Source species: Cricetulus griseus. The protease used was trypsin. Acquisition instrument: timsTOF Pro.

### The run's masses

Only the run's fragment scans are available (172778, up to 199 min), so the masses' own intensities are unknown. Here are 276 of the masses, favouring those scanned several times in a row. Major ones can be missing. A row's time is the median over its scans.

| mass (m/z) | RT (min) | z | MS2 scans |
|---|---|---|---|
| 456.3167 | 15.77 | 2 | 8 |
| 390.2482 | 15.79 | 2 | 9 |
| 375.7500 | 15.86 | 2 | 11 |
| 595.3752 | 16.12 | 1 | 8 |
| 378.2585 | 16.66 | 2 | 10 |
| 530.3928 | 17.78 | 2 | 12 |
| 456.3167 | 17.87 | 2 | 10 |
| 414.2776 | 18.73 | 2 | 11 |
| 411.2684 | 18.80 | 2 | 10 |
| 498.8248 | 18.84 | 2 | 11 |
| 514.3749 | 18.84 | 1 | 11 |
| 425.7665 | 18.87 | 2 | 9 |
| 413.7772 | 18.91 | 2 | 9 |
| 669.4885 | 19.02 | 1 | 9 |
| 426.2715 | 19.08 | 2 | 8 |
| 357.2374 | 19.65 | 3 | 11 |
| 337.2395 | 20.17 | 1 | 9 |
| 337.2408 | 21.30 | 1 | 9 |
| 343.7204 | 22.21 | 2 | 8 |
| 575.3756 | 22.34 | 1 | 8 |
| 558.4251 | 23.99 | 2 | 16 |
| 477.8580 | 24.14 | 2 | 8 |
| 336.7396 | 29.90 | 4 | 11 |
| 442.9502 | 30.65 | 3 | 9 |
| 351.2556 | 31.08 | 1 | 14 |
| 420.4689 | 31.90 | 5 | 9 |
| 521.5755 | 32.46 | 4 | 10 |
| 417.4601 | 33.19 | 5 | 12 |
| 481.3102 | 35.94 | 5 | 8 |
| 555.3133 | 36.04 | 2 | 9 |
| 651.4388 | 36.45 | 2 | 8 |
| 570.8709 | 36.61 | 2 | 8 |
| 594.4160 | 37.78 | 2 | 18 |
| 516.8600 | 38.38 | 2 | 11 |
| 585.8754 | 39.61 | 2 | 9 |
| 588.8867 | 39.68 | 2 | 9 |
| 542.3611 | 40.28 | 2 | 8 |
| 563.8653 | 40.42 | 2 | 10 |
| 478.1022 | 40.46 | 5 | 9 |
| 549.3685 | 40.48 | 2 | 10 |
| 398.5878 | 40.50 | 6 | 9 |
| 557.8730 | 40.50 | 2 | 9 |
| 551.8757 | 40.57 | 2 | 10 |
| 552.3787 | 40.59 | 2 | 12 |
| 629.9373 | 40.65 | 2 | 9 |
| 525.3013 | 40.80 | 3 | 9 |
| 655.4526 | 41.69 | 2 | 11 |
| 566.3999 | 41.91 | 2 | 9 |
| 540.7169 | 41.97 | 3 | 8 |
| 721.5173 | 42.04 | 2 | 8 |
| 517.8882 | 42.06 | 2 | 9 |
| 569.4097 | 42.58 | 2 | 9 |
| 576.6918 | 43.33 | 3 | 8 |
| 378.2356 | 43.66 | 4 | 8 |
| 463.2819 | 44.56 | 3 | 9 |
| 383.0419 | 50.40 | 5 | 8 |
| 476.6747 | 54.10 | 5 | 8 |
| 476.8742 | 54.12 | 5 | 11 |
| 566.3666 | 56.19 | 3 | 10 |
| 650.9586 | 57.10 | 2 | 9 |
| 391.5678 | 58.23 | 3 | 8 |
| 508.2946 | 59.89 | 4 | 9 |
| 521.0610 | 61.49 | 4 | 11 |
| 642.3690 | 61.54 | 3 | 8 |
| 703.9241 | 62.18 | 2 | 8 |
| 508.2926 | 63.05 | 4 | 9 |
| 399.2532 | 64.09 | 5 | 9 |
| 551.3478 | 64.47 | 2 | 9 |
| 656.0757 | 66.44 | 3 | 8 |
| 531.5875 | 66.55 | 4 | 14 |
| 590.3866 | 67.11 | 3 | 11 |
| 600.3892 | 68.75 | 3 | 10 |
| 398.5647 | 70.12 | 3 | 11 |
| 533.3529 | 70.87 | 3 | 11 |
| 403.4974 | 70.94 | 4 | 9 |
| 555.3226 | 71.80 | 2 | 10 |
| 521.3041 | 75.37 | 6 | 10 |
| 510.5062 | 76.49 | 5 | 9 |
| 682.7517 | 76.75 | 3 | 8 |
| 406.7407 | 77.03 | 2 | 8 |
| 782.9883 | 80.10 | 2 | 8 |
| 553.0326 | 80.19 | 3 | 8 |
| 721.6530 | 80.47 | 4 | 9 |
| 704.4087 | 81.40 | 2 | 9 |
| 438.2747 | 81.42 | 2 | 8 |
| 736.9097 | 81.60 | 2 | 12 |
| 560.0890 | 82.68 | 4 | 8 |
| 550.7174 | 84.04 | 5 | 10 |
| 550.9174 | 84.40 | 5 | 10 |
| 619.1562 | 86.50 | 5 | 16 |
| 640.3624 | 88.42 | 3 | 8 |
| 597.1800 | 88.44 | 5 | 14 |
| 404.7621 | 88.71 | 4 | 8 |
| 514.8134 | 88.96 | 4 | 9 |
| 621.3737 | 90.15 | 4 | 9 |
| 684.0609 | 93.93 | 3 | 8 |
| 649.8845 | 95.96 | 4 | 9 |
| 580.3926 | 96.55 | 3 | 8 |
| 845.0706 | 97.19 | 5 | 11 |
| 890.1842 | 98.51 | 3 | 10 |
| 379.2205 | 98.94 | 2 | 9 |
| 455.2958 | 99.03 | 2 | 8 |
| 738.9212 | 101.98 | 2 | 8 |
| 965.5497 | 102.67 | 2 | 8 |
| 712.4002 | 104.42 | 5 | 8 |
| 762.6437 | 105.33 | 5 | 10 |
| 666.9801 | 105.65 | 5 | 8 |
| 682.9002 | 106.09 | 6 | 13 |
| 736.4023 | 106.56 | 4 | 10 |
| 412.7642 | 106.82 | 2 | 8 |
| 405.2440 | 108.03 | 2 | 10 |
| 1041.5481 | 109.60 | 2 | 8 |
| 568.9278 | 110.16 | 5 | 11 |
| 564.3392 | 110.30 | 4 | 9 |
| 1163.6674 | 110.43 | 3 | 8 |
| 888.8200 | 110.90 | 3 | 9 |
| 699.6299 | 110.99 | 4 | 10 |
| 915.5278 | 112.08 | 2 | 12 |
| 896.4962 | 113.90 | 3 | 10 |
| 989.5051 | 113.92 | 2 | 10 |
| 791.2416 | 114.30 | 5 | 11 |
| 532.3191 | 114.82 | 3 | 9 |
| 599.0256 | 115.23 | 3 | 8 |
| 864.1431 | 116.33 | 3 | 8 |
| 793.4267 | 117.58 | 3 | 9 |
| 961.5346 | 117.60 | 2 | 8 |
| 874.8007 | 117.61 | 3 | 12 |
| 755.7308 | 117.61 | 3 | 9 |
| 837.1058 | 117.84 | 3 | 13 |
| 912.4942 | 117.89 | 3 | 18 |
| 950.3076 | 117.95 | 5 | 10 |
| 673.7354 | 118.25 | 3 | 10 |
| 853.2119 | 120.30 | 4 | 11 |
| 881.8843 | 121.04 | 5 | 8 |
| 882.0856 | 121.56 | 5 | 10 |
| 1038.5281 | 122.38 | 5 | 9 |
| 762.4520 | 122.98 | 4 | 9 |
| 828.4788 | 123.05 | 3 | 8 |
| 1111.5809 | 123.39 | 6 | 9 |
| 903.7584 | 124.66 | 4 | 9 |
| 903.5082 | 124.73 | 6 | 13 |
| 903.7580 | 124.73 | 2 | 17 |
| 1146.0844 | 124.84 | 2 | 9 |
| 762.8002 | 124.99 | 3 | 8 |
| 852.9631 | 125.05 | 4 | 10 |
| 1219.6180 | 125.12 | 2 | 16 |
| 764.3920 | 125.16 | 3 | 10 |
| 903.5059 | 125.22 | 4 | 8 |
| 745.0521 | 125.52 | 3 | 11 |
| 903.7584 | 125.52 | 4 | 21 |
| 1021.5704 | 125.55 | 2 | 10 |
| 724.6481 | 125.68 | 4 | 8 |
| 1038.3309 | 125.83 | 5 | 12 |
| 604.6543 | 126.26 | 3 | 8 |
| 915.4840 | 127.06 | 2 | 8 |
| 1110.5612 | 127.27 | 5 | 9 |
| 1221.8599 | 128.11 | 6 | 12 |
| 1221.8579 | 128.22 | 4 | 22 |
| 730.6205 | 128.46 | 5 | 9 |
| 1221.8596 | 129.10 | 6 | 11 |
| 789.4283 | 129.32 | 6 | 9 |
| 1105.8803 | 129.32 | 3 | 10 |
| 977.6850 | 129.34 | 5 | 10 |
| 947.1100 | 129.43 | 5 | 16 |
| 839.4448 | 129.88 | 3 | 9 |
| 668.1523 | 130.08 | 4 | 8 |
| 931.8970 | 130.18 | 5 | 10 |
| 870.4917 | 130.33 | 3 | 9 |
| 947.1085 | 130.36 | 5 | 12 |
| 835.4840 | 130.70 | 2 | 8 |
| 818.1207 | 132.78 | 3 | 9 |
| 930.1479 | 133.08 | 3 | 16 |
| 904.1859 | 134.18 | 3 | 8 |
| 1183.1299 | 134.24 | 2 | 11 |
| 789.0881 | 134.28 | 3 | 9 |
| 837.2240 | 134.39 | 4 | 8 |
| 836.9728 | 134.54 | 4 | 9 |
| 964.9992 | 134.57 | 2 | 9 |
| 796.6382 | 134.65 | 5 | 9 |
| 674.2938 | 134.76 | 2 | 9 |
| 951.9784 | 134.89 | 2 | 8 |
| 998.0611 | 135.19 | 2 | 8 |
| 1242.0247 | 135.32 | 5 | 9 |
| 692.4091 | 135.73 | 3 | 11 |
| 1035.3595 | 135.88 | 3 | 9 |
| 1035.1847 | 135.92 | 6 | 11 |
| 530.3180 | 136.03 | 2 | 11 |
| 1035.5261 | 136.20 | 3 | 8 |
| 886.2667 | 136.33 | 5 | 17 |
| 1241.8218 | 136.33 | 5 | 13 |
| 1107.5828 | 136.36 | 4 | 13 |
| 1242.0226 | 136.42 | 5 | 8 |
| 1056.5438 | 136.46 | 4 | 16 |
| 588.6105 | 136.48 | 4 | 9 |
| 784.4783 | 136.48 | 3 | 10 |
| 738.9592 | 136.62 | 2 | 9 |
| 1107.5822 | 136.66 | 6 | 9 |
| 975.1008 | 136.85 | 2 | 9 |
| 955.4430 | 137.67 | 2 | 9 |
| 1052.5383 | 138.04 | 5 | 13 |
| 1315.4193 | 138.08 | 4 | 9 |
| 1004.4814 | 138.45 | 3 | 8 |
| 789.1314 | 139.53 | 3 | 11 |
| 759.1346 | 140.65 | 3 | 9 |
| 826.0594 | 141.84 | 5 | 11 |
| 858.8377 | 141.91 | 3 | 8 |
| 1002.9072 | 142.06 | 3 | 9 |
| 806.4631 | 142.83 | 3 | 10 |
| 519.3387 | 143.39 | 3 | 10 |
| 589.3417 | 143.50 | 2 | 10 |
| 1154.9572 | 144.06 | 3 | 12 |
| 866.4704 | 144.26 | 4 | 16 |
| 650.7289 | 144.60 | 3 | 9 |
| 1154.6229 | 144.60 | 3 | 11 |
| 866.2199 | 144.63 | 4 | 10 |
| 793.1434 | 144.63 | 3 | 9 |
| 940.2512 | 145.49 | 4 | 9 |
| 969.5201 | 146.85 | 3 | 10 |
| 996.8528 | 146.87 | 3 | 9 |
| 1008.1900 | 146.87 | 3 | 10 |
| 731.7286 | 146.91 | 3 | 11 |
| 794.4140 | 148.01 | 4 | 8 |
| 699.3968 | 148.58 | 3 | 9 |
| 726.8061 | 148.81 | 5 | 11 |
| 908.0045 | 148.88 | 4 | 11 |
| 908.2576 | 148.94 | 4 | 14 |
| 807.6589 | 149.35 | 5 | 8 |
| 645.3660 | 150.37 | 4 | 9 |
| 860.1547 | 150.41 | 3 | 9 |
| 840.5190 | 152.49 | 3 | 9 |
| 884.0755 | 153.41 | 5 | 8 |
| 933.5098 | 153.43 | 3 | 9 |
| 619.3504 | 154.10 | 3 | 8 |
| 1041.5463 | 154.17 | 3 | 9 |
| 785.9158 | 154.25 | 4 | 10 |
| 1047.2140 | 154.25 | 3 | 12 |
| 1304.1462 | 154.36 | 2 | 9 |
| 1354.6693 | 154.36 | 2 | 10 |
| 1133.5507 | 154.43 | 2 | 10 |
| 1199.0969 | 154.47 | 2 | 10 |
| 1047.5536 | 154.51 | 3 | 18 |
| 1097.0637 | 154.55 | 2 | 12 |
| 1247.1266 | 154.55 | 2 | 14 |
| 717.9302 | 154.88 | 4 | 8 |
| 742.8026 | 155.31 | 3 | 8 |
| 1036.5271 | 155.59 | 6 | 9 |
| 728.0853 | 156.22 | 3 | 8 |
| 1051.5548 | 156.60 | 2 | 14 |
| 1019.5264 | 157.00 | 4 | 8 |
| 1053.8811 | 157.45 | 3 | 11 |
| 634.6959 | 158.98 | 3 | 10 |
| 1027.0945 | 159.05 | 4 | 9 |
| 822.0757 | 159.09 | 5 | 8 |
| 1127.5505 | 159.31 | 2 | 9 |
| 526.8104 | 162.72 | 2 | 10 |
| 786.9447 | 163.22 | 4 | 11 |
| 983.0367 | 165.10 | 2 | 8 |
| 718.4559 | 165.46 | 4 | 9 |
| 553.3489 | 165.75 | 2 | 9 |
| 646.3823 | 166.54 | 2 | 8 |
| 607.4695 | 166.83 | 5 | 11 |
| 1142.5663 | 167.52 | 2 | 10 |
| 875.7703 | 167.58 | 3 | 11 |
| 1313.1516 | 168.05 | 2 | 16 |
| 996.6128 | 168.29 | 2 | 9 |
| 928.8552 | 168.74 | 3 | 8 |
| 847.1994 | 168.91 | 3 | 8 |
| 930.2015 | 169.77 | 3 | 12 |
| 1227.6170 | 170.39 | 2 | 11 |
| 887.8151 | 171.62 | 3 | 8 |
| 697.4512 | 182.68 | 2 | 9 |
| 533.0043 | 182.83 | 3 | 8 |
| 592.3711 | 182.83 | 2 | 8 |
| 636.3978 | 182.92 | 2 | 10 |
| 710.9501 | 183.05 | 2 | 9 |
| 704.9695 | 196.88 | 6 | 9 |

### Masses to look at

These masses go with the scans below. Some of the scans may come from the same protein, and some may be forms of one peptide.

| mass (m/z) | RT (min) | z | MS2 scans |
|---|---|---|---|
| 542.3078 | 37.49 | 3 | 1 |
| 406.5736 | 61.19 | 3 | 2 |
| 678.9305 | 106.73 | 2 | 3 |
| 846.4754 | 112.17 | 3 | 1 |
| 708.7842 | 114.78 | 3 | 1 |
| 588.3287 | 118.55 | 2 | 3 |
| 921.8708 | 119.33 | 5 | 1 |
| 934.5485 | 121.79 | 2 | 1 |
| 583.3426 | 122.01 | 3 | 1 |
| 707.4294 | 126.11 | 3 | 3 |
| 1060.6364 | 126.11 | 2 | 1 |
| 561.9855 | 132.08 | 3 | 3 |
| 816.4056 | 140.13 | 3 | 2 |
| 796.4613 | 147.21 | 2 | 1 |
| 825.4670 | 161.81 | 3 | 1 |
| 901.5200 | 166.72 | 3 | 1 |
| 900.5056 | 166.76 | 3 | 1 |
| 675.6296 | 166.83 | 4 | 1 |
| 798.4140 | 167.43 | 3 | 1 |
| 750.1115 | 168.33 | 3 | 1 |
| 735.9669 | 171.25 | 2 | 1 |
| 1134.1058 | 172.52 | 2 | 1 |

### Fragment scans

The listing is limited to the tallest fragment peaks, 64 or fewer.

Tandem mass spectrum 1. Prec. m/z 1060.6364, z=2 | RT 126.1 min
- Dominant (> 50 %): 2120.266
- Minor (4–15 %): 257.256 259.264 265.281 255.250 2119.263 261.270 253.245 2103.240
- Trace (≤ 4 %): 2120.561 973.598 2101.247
Annotated peaks: 973.598 b6, 2120.266 precursor
Suggested sequence: (+304.21)-NLNTLLLNNNQIK(+304.21) 0.60 or none of these 0.40
Source protein: Peroxidasin (Pxdn, G3HBI1), if the peptide is right

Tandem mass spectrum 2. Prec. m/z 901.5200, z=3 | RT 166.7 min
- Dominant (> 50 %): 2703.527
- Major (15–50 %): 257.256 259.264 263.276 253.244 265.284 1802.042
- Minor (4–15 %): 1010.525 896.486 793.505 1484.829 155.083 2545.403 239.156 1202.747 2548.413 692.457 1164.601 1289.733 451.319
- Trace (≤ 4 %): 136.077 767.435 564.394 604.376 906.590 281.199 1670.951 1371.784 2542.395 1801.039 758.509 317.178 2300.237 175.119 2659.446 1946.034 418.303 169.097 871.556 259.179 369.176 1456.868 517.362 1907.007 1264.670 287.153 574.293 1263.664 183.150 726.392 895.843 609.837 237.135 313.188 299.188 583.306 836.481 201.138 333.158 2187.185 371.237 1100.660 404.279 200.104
Annotated peaks: 451.319 y1, 564.394 y2, 692.457 y3, 793.505 y4, 906.590 y5, 1202.747 y8, 418.303 b1, 604.376 b2, 767.435 b3, 896.486 b4, 1010.525 b5, 1164.601 b7, 1263.664 b8, 1907.007 b14, 836.481 y13-H2O²⁺, 136.077 immonium Y, 1264.670 b8 isotope
Suggested sequence: (+304.21)-LWYENPGVFSPAQLTQLK(+304.21) as its M+3 isotope 0.90
Source protein: Peroxidasin (Pxdn, G3HBI1)

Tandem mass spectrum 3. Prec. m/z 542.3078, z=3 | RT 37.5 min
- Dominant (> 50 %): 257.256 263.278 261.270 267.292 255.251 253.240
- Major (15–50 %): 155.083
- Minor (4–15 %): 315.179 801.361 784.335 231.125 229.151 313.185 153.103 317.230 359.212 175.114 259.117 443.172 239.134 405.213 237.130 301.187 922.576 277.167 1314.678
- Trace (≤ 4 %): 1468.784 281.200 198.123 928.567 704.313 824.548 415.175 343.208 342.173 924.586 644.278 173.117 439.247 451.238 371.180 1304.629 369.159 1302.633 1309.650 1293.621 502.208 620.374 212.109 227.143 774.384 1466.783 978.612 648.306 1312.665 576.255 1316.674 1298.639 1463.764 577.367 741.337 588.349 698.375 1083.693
Annotated peaks: 576.255 y5, 704.313 y7, 801.361 y8, 824.548 b2, 978.612 b4, 342.173 y3-NH3, 502.208 y4-NH3, 784.335 y8-NH3
Suggested sequence: (+304.21)-SK(+304.21)PGAGC(+57.02)PSR 0.70 or none of these 0.30
Source protein: Peroxidasin (Pxdn, G3HBI1), if the peptide is right

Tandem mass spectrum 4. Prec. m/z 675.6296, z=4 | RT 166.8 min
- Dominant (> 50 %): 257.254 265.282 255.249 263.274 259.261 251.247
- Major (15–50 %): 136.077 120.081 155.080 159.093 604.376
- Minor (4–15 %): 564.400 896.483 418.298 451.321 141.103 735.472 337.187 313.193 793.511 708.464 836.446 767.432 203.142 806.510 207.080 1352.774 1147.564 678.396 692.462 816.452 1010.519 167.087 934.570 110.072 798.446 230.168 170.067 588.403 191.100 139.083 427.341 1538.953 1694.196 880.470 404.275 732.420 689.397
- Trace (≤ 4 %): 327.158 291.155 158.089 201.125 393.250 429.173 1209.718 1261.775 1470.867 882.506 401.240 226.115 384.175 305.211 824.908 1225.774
Annotated peaks: 451.321 y1, 564.400 y2, 692.462 y3, 793.511 y4, 418.298 b1, 604.376 b2, 767.432 b3, 896.483 b4, 1010.519 b5, 1147.564 b7-NH3, 120.081 immonium F, 136.077 immonium Y, 159.093 immonium W
Suggested sequence: (+304.21)-LWYENPGVFSPAQLTQLK(+304.21) 0.99
Source protein: Peroxidasin (Pxdn, G3HBI1)

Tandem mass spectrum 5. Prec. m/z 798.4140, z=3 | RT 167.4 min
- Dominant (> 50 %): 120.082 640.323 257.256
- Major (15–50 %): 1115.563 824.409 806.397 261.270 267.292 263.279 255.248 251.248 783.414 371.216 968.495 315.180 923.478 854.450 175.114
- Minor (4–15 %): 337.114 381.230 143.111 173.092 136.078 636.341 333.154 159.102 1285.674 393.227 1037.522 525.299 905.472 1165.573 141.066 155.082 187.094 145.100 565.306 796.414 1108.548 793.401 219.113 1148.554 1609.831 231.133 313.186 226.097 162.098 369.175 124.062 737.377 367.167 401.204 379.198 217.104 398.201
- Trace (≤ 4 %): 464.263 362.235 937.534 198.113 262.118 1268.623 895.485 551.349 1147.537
Annotated peaks: 393.227 y3, 464.263 y4, 565.306 y5, 636.341 y6, 783.414 y7, 854.450 y8, 968.495 y9, 1115.563 y10, 1285.674 y12, 362.235 b1, 525.299 b2, 640.323 b3, 737.377 b4, 824.409 b5, 923.478 b6, 1037.522 b7, 1108.548 b8, 1165.573 b9, 806.397 b5-H2O, 905.472 b6-H2O, 1148.554 b9-NH3, 796.414 a5, 895.485 a6, 155.082 internal-AT-H2O, 173.092 internal-AT, 219.113 internal-AF, 262.118 internal-FN, 333.154 internal-FNA, 398.201 internal-PSVN, 120.082 immonium F, 136.078 immonium Y
Suggested sequence: (+304.21)-GYDPSVNAGIFNAFATAAFR 0.99
Source protein: Peroxidasin (Pxdn, G3HBI1)

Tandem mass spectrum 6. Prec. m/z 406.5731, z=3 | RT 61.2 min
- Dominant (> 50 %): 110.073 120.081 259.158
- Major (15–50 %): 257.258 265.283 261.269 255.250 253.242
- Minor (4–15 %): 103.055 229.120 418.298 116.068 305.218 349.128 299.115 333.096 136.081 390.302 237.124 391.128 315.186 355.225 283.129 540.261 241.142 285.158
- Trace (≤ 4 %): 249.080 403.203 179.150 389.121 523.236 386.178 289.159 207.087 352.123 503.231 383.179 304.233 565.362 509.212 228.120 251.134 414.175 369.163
Annotated peaks: 289.159 y2, 403.203 y3, 540.261 y4, 418.298 b1, 565.362 b2, 386.178 y3-NH3, 523.236 y4-NH3, 390.302 a1, 110.073 immonium H, 120.081 immonium F
Suggested sequence: (+304.21)-LFLHNNR 0.95
Source protein: Peroxidasin (Pxdn, G3HBI1)

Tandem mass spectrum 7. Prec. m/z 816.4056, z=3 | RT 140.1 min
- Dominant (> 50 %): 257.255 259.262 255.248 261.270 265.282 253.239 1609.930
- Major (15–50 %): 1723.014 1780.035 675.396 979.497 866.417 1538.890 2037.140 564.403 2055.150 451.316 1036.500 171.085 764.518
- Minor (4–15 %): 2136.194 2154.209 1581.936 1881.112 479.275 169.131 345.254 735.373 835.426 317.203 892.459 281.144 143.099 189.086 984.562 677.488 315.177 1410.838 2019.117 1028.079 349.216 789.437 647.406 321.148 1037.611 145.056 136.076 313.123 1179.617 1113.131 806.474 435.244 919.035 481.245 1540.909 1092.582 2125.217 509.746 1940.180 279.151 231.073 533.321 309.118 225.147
Annotated peaks: 735.373 y6, 866.417 y7, 1092.582 y9, 1179.617 y10, 479.275 b2, 675.396 b4, 835.426 b5, 892.459 b6, 1036.500 b8, 481.245 y8-H2O²⁺, 647.406 a4, 136.076 immonium Y
Suggested sequence: (+304.21)-SSPVC(+57.02)GSGMTSLLMNSVYPR 0.90
Source protein: Peroxidasin (Pxdn, G3HBI1)
Further peaks fit a co-eluting peptide: (+304.21)-EVANAVVRPLGQALGTSSVAGSESLLK(+304.21) (4+, m/z 816.22): 451.316 y1, 533.321 b2, 564.403 y2, 677.488 y3, 764.518 y4, 789.437 b5, 1037.611 y7, 1410.838 b11, 1538.890 b12, 1609.930 b13, 1723.014 b14, 1780.035 b15, 2055.150 b18, 2154.209 b19

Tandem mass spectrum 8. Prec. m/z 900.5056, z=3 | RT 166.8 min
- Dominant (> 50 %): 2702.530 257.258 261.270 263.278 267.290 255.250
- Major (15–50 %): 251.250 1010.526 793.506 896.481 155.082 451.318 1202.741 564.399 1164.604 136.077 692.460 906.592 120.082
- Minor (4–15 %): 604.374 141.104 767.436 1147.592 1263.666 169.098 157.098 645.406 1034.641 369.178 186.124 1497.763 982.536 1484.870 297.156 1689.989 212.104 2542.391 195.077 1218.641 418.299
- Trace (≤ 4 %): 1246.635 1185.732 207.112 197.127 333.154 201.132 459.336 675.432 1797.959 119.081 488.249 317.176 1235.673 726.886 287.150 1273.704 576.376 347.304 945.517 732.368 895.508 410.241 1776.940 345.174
Same neutral mass as scan 4, at another charge and at about the same time. Shared peaks include that scan's b2, b3, b4, b5, y1, y2, y3 and y4.
Annotated peaks: 451.318 y1, 564.399 y2, 692.460 y3, 793.506 y4, 906.592 y5, 1034.641 y6, 1202.741 y8, 1689.989 y13, 418.299 b1, 604.374 b2, 767.436 b3, 896.481 b4, 1010.526 b5, 1164.604 b7, 1263.666 b8, 1497.763 b10, 675.432 y3-NH3, 1246.635 b8-NH3, 576.376 a2, 1235.673 a8, 297.156 internal-PAQ, 410.241 internal-PAQL, 488.249 internal-PGVFS, 120.082 immonium F, 136.077 immonium Y
Suggested sequence: (+304.21)-LWYENPGVFSPAQLTQLK(+304.21) 0.99
Source protein: Peroxidasin (Pxdn, G3HBI1)

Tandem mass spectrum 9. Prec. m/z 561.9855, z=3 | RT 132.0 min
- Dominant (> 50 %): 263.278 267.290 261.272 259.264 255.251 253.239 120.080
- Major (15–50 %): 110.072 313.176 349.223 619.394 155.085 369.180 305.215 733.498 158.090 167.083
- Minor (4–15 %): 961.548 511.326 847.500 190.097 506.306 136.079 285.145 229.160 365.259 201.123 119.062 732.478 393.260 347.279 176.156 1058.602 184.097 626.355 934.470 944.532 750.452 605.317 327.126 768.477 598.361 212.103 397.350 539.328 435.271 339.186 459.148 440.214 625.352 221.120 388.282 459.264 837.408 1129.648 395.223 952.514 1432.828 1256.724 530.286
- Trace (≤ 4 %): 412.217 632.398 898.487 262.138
Annotated peaks: 435.271 y3, 506.306 y4, 619.394 y5, 732.478 y6, 847.500 y7, 961.548 y8, 1058.602 y9, 539.328 b2, 626.355 b3, 625.352 b9²⁺, 158.090 y1-NH3, 944.532 y8-NH3, 934.470 b6-H2O, 511.326 a2, 598.361 a3, 440.214 internal-PNDL, 110.072 immonium H, 120.080 immonium F, 305.215 intact tag
Suggested sequence: (+304.21)-PHSPNDLLALFR 0.95
Source protein: Peroxidasin (Pxdn, G3HBI1)

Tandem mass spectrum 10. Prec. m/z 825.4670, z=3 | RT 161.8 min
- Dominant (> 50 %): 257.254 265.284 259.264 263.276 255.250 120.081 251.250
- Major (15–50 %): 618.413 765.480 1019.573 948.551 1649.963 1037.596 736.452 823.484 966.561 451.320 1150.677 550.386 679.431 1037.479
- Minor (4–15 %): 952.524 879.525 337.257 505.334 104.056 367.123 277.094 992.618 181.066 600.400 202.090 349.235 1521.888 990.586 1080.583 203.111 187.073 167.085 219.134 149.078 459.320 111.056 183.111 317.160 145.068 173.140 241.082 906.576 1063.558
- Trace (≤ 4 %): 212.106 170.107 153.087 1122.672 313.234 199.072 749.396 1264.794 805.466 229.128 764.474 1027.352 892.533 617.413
Annotated peaks: 451.320 y1, 550.386 y2, 679.431 y3, 736.452 y4, 823.484 y5, 952.524 y6, 1080.583 y7, 505.334 b2, 618.413 b3, 765.480 b4, 879.525 b5, 966.561 b6, 1037.596 b7, 1150.677 b8, 805.466 y5-H2O, 1063.558 y7-NH3, 600.400 b3-H2O, 948.551 b6-H2O, 1019.573 b7-H2O, 187.073 internal-GE, 120.081 immonium F
Suggested sequence: (+304.21)-LSLFNSAILMQESGEVK(+304.21) 0.99
Source protein: Protein O-mannosyl-transferase TMTC3 (Tmtc3, A0A9J7F5M0)

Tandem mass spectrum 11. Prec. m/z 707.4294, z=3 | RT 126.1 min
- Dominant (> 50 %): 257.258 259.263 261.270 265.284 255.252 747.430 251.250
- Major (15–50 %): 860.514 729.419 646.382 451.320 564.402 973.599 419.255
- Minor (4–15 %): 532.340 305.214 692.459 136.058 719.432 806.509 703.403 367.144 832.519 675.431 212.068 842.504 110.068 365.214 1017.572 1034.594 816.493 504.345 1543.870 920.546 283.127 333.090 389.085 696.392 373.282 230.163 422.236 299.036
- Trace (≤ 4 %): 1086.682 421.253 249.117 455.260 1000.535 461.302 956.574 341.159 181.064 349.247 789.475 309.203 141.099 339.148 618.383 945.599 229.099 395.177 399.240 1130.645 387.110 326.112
Annotated peaks: 451.320 y1, 564.402 y2, 692.459 y3, 806.509 y4, 920.546 y5, 1034.594 y6, 419.255 b1, 532.340 b2, 646.382 b3, 747.430 b4, 860.514 b5, 973.599 b6, 1086.682 b7, 675.431 y3-NH3, 789.475 y4-NH3, 1130.645 y7-NH3, 729.419 b4-H2O, 842.504 b5-H2O, 956.574 b6-NH3, 504.345 a2, 618.383 a3, 719.432 a4, 832.519 a5, 945.599 a6, 455.260 internal-LLNN, 305.214 intact tag
Suggested sequence: (+304.21)-NLNTLLLNNNQIK(+304.21) 0.99
Source protein: Peroxidasin (Pxdn, G3HBI1)

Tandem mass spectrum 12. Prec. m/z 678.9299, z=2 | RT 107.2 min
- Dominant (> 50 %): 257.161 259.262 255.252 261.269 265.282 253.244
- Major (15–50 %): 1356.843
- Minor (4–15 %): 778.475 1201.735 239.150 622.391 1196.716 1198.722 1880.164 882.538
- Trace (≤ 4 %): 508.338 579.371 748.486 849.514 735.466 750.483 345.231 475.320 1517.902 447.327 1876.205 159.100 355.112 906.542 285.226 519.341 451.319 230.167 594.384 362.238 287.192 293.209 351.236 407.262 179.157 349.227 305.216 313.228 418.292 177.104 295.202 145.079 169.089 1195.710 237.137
Annotated peaks: 451.319 y1, 508.338 y2, 579.371 y3, 735.466 y5, 882.538 y6, 362.238 b1, 475.320 b2, 622.391 b3, 778.475 b5, 849.514 b6, 906.542 b7, 447.327 a2, 594.384 a3, 750.483 a5, 1356.843 precursor, 305.216 intact tag
Suggested sequence: (+304.21)-GLFGVAGK(+304.21) 0.90
Source protein: Peroxidasin (Pxdn, G3HBI1)

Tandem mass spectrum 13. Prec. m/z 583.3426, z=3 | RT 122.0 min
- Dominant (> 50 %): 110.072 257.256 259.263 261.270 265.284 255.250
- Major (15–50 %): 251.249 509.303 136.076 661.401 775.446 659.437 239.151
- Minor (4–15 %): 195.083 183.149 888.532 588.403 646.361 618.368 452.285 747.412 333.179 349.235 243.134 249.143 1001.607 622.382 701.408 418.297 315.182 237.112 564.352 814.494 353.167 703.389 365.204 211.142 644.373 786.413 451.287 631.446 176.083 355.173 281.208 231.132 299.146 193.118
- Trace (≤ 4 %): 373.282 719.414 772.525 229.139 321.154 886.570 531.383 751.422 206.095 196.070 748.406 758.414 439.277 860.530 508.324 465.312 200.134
Annotated peaks: 564.352 y4, 661.401 y5, 775.446 y6, 888.532 y7, 1001.607 y8, 452.285 b1, 509.303 b2, 646.361 b3, 747.412 b4, 321.154 y2-NH3, 644.373 y5-NH3, 758.414 y6-NH3, 365.204 b4-H2O²⁺, 618.368 a3, 719.414 a4, 110.072 immonium H, 136.076 immonium Y
Suggested sequence: (+304.21)-FGHTLINPLLYR 0.99
Source protein: Peroxidasin (Pxdn, G3HBI1)

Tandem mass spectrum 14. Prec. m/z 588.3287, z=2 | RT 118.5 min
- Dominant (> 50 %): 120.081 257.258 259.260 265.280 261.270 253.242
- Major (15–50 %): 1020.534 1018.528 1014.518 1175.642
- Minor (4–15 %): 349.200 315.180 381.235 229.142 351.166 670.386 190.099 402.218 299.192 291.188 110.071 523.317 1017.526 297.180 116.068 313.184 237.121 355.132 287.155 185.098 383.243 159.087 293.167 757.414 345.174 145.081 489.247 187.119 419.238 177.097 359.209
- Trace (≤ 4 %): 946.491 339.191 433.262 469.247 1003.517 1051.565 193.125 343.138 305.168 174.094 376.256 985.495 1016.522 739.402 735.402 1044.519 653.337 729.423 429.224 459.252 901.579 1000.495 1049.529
Annotated peaks: 419.238 y3, 653.337 y5, 523.317 b2, 670.386 b3, 757.414 b4, 489.247 y4-NH3, 739.402 b4-H2O, 729.423 a4, 1175.642 precursor, 120.081 immonium F
Suggested sequence: (+304.21)-AFFSPFR 0.95
Source protein: Peroxidasin (Pxdn, G3HBI1)

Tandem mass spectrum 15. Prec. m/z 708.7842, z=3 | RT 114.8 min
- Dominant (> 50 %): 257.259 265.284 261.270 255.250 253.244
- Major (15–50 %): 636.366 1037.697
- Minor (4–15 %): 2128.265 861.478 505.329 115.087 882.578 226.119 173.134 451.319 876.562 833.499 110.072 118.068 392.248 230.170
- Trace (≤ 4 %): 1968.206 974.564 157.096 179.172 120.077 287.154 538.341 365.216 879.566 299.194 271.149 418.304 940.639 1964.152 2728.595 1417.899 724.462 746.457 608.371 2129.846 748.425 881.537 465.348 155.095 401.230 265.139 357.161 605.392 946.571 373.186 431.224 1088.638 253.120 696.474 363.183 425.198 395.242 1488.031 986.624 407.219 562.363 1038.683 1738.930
Annotated peaks: 451.319 y1, 940.639 y3, 1037.697 y4, 696.474 y7²⁺, 392.248 b1, 505.329 b2, 636.366 b3, 861.478 b5, 974.564 b6, 608.371 a3, 946.571 a6
Suggested sequence: (+304.21)-SLMPQIIPGK(+304.21)K(+304.21) 0.90
Source protein: Protein O-mannosyl-transferase TMTC3 (Tmtc3, A0A9J7F5M0)

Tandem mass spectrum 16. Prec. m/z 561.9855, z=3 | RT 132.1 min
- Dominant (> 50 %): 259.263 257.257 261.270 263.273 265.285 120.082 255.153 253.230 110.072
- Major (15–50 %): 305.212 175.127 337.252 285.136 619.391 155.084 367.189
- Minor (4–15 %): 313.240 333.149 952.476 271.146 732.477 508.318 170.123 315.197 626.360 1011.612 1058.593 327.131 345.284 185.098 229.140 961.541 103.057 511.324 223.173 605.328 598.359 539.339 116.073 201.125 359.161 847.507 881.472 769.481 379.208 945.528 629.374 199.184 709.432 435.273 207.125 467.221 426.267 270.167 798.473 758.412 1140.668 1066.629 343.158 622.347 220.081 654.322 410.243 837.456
The same precursor as scan 9 and at about the same time. Recurring here: that scan's b3, y3, y5, y6, y7, y8 and y9.
Annotated peaks: 435.273 y3, 619.391 y5, 732.477 y6, 847.507 y7, 961.541 y8, 1058.593 y9, 270.167 b2²⁺, 626.360 b3, 837.456 b5, 952.476 b6, 511.324 a2, 598.359 a3, 110.072 immonium H, 120.082 immonium F, 305.212 intact tag
Suggested sequence: (+304.21)-PHSPNDLLALFR 0.80 or none of these 0.20
Source protein: Peroxidasin (Pxdn, G3HBI1), if the peptide is right

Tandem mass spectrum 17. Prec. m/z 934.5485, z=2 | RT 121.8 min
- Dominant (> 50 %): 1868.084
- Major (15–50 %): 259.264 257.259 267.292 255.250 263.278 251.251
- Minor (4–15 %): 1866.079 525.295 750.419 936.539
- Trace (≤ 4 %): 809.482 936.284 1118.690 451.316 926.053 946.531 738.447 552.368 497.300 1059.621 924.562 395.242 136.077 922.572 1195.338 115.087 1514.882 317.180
Annotated peaks: 451.316 y1, 552.368 y2, 738.447 y3, 809.482 y4, 922.572 y5, 1118.690 y7, 525.295 b2, 750.419 b4, 946.531 b6, 1059.621 b7, 497.300 a2, 926.053 precursor-NH3²⁺, 1868.084 precursor, 136.077 immonium Y
Suggested sequence: (+304.21)-GYPQPVIAWTK(+304.21) 0.90
Source protein: Peroxidasin (Pxdn, G3HBI1)

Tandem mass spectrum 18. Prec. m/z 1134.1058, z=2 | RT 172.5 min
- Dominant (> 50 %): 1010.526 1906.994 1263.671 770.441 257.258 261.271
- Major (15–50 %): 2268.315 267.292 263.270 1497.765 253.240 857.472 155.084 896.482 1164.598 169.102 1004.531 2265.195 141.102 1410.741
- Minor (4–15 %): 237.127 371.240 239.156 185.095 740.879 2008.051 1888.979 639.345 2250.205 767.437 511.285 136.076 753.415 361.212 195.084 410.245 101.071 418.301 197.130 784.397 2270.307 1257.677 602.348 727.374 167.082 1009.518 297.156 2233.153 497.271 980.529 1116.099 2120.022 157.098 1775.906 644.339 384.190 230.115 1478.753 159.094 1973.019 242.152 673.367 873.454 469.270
Relative to scan 4, the neutral mass is about 432.29 Da lighter. Recurring here: that scan's b1, b3, b4 and b5. Shifted by that mass: that scan's y4 to 361.212 (y3 here).
Annotated peaks: 361.212 y3, 602.348 y5, 770.441 y7, 857.472 y8, 1004.531 y9, 1257.677 y12, 418.301 b1, 767.437 b3, 896.482 b4, 1010.526 b5, 1164.598 b7, 1263.671 b8, 1410.741 b9, 1497.765 b10, 1906.994 b14, 2008.051 b15, 242.152 y2-H2O, 753.415 y7-NH3, 1775.906 b13-H2O, 1888.979 b14-H2O, 157.098 internal-GV, 230.115 internal-TQ, 297.156 internal-PAQ, 384.190 internal-SPAQ, 511.285 internal-PAQLT, 639.345 internal-PAQLTQ, 101.071 immonium Q, 136.076 immonium Y, 159.094 immonium W
Suggested sequence: (+304.21)-LWYENPGVFSPAQLTQL 0.99
Source protein: Peroxidasin (Pxdn, G3HBI1)

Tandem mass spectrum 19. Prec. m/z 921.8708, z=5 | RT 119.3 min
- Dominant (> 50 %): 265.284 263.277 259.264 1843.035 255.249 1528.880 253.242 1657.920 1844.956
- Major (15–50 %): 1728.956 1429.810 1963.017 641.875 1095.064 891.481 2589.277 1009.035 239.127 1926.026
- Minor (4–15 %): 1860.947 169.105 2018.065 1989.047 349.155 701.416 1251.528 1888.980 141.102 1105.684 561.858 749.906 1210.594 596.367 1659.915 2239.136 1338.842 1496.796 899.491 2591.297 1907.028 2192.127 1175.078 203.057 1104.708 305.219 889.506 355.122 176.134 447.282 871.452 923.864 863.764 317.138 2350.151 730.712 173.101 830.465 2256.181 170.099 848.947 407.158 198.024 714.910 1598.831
Annotated peaks: 1963.017 y14, 1095.064 y16²⁺, 1175.078 y17²⁺, 1210.594 y18²⁺, 561.858 b5²⁺, 641.875 b6²⁺, 1429.810 b7, 1528.880 b8, 1657.920 b9, 1728.956 b10, 1888.980 b11, 1009.035 b12²⁺, 2256.181 b15, 1104.708 b5-H2O, 1105.684 b5-NH3, 2239.136 b15-NH3
Suggested sequence: (+304.21)-K(+304.21)GQVTC(+57.02)FVEAC(+57.02)QPAAC(+57.02)PEPVK(+304.21)LEGAC(+57.02)C(+57.02)PVC(+57.02)LR as its M+1 isotope 0.90
Source protein: Peroxidasin (Pxdn, G3HBI1)

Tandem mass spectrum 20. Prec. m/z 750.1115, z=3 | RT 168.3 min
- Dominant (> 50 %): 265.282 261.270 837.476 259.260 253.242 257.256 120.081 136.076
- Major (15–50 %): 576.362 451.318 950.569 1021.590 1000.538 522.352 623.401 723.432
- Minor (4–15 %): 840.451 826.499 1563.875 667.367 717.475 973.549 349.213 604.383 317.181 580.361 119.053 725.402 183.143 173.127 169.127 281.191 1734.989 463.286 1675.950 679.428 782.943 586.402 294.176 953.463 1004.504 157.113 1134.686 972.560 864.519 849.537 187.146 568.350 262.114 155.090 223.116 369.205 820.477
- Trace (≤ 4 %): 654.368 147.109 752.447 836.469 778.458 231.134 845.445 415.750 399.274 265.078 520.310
Annotated peaks: 451.318 y1, 522.352 y2, 623.401 y3, 463.286 b2, 576.362 b3, 723.432 b4, 837.476 b5, 950.569 b6, 1021.590 b7, 1134.686 b8, 820.477 y5-H2O, 120.081 immonium F, 136.076 immonium Y
Suggested sequence: (+304.21)-SALFNLALLYSQTAK(+304.21) 0.99
Source protein: Protein O-mannosyl-transferase TMTC3 (Tmtc3, A0A9J7F5M0)

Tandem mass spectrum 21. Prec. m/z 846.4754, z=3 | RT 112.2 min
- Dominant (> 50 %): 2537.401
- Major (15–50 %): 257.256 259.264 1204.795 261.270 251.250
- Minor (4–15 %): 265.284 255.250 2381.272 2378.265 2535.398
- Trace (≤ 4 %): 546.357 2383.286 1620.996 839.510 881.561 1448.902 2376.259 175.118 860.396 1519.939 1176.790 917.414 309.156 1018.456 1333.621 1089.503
Annotated peaks: 175.118 y1, 860.396 y7, 917.414 y8, 1018.456 y9, 1089.503 y10, 1333.621 y12, 881.561 b3, 546.357 b5²⁺, 1204.795 b6, 1448.902 b8, 1519.939 b9, 1620.996 b10, 839.510 b11²⁺, 1176.790 a6, 2537.401 precursor
Suggested sequence: (+304.21)-SGK(+304.21)PLLPFATGPPTEC(+57.02)TR 0.90
Source protein: Peroxidasin (Pxdn, G3HBI1)

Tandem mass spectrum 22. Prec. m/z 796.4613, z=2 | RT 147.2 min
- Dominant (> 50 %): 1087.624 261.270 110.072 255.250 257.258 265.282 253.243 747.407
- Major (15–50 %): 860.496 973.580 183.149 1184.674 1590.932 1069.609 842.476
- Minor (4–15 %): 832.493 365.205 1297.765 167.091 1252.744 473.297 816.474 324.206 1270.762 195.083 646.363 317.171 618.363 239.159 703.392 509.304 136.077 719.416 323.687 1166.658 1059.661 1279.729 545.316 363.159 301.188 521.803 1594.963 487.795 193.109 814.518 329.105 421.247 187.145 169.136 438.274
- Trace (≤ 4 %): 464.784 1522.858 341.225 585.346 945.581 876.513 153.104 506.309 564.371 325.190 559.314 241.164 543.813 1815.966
Against scan 13, the neutral mass is about 156.10 Da lighter. Recurring here: that scan's b2, b3 and b4.
Annotated peaks: 509.304 b2, 646.363 b3, 747.407 b4, 860.496 b5, 973.580 b6, 1087.624 b7, 1184.674 b8, 1297.765 b9, 1069.609 b7-H2O, 1166.658 b8-H2O, 618.363 a3, 719.416 a4, 945.581 a6, 325.190 internal-INP, 438.274 internal-LINP, 110.072 immonium H, 136.077 immonium Y
Suggested sequence: (+304.21)-FGHTLINPLLY 0.99
Source protein: Peroxidasin (Pxdn, G3HBI1)

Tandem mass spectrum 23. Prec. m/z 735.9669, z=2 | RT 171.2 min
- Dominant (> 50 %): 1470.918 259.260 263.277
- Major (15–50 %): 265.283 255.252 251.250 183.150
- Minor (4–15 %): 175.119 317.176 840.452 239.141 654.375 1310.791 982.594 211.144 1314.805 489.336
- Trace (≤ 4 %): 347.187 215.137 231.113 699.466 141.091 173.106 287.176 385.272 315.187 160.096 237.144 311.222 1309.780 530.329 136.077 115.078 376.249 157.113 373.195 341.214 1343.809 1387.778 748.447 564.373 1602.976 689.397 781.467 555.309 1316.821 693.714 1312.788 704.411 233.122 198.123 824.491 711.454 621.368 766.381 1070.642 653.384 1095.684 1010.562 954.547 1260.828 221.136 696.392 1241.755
Annotated peaks: 175.119 y1, 530.329 y4, 982.594 y8, 1095.684 y9, 376.249 b1, 489.336 b2, 699.466 b4, 1070.642 b7, 1470.918 precursor
Suggested sequence: (+304.21)-ALPILEELLR 0.90
Source protein: Protein O-mannosyl-transferase TMTC3 (Tmtc3, A0A9J7F5M0)

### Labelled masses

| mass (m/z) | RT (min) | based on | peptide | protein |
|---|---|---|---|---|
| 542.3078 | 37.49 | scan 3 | (+304.21)-SK(+304.21)PGAGC(+57.02)PSR (uncertain) | Pxdn, if the peptide is right |
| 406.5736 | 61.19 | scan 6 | (+304.21)-LFLHNNR | Pxdn |
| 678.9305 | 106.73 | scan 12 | (+304.21)-GLFGVAGK(+304.21) | Pxdn |
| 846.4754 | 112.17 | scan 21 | (+304.21)-SGK(+304.21)PLLPFATGPPTEC(+57.02)TR | Pxdn |
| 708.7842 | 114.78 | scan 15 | (+304.21)-SLMPQIIPGK(+304.21)K(+304.21) | Tmtc3 |
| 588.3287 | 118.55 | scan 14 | (+304.21)-AFFSPFR | Pxdn |
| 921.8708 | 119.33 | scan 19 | (+304.21)-K(+304.21)GQVTC(+57.02)FVEAC(+57.02)QPAAC(+57.02)PEPVK(+304.21)LEGAC(+57.02)C(+57.02)PVC(+57.02)LR as its M+1 isotope | Pxdn |
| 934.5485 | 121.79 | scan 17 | (+304.21)-GYPQPVIAWTK(+304.21) | Pxdn |
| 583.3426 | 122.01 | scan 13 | (+304.21)-FGHTLINPLLYR | Pxdn |
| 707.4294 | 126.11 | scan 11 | (+304.21)-NLNTLLLNNNQIK(+304.21) | Pxdn |
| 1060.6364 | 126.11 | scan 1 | (+304.21)-NLNTLLLNNNQIK(+304.21) (uncertain) | Pxdn, if the peptide is right |
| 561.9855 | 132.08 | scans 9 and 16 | (+304.21)-PHSPNDLLALFR | Pxdn |
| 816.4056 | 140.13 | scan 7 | (+304.21)-SSPVC(+57.02)GSGMTSLLMNSVYPR | Pxdn |
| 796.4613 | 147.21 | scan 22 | (+304.21)-FGHTLINPLLY | Pxdn |
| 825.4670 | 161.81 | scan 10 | (+304.21)-LSLFNSAILMQESGEVK(+304.21) | Tmtc3 |
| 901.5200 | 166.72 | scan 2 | (+304.21)-LWYENPGVFSPAQLTQLK(+304.21) as its M+3 isotope | Pxdn |
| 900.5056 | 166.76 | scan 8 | (+304.21)-LWYENPGVFSPAQLTQLK(+304.21) | Pxdn |
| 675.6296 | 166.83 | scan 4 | (+304.21)-LWYENPGVFSPAQLTQLK(+304.21) | Pxdn |
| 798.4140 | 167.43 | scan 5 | (+304.21)-GYDPSVNAGIFNAFATAAFR | Pxdn |
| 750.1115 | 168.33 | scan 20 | (+304.21)-SALFNLALLYSQTAK(+304.21) | Tmtc3 |
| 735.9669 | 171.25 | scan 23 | (+304.21)-ALPILEELLR | Tmtc3 |
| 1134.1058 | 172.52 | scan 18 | (+304.21)-LWYENPGVFSPAQLTQL | Pxdn |

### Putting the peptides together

- Scans 2, 4, 5, 6, 7, 8, 9, 11, 12, 13, 14, 17, 18, 19, 21 and 22: 14 peptides of Peroxidasin (Pxdn, G3HBI1). These scans cover residues 84-96, 160-166, 455-465, 648-659, 878-897, 941-958, 1049-1080, 1098-1104, 1117-1124, 1246-1263 and 1437-1468 of its 1475 residues. Scans 1, 3 and 16 may belong here too.
- Scans 10, 15, 20 and 23: 4 peptides of Protein O-mannosyl-transferase TMTC3 (Tmtc3, A0A9J7F5M0). These scans cover residues 517-527, 641-657, 712-726 and 730-739 of its 925 residues.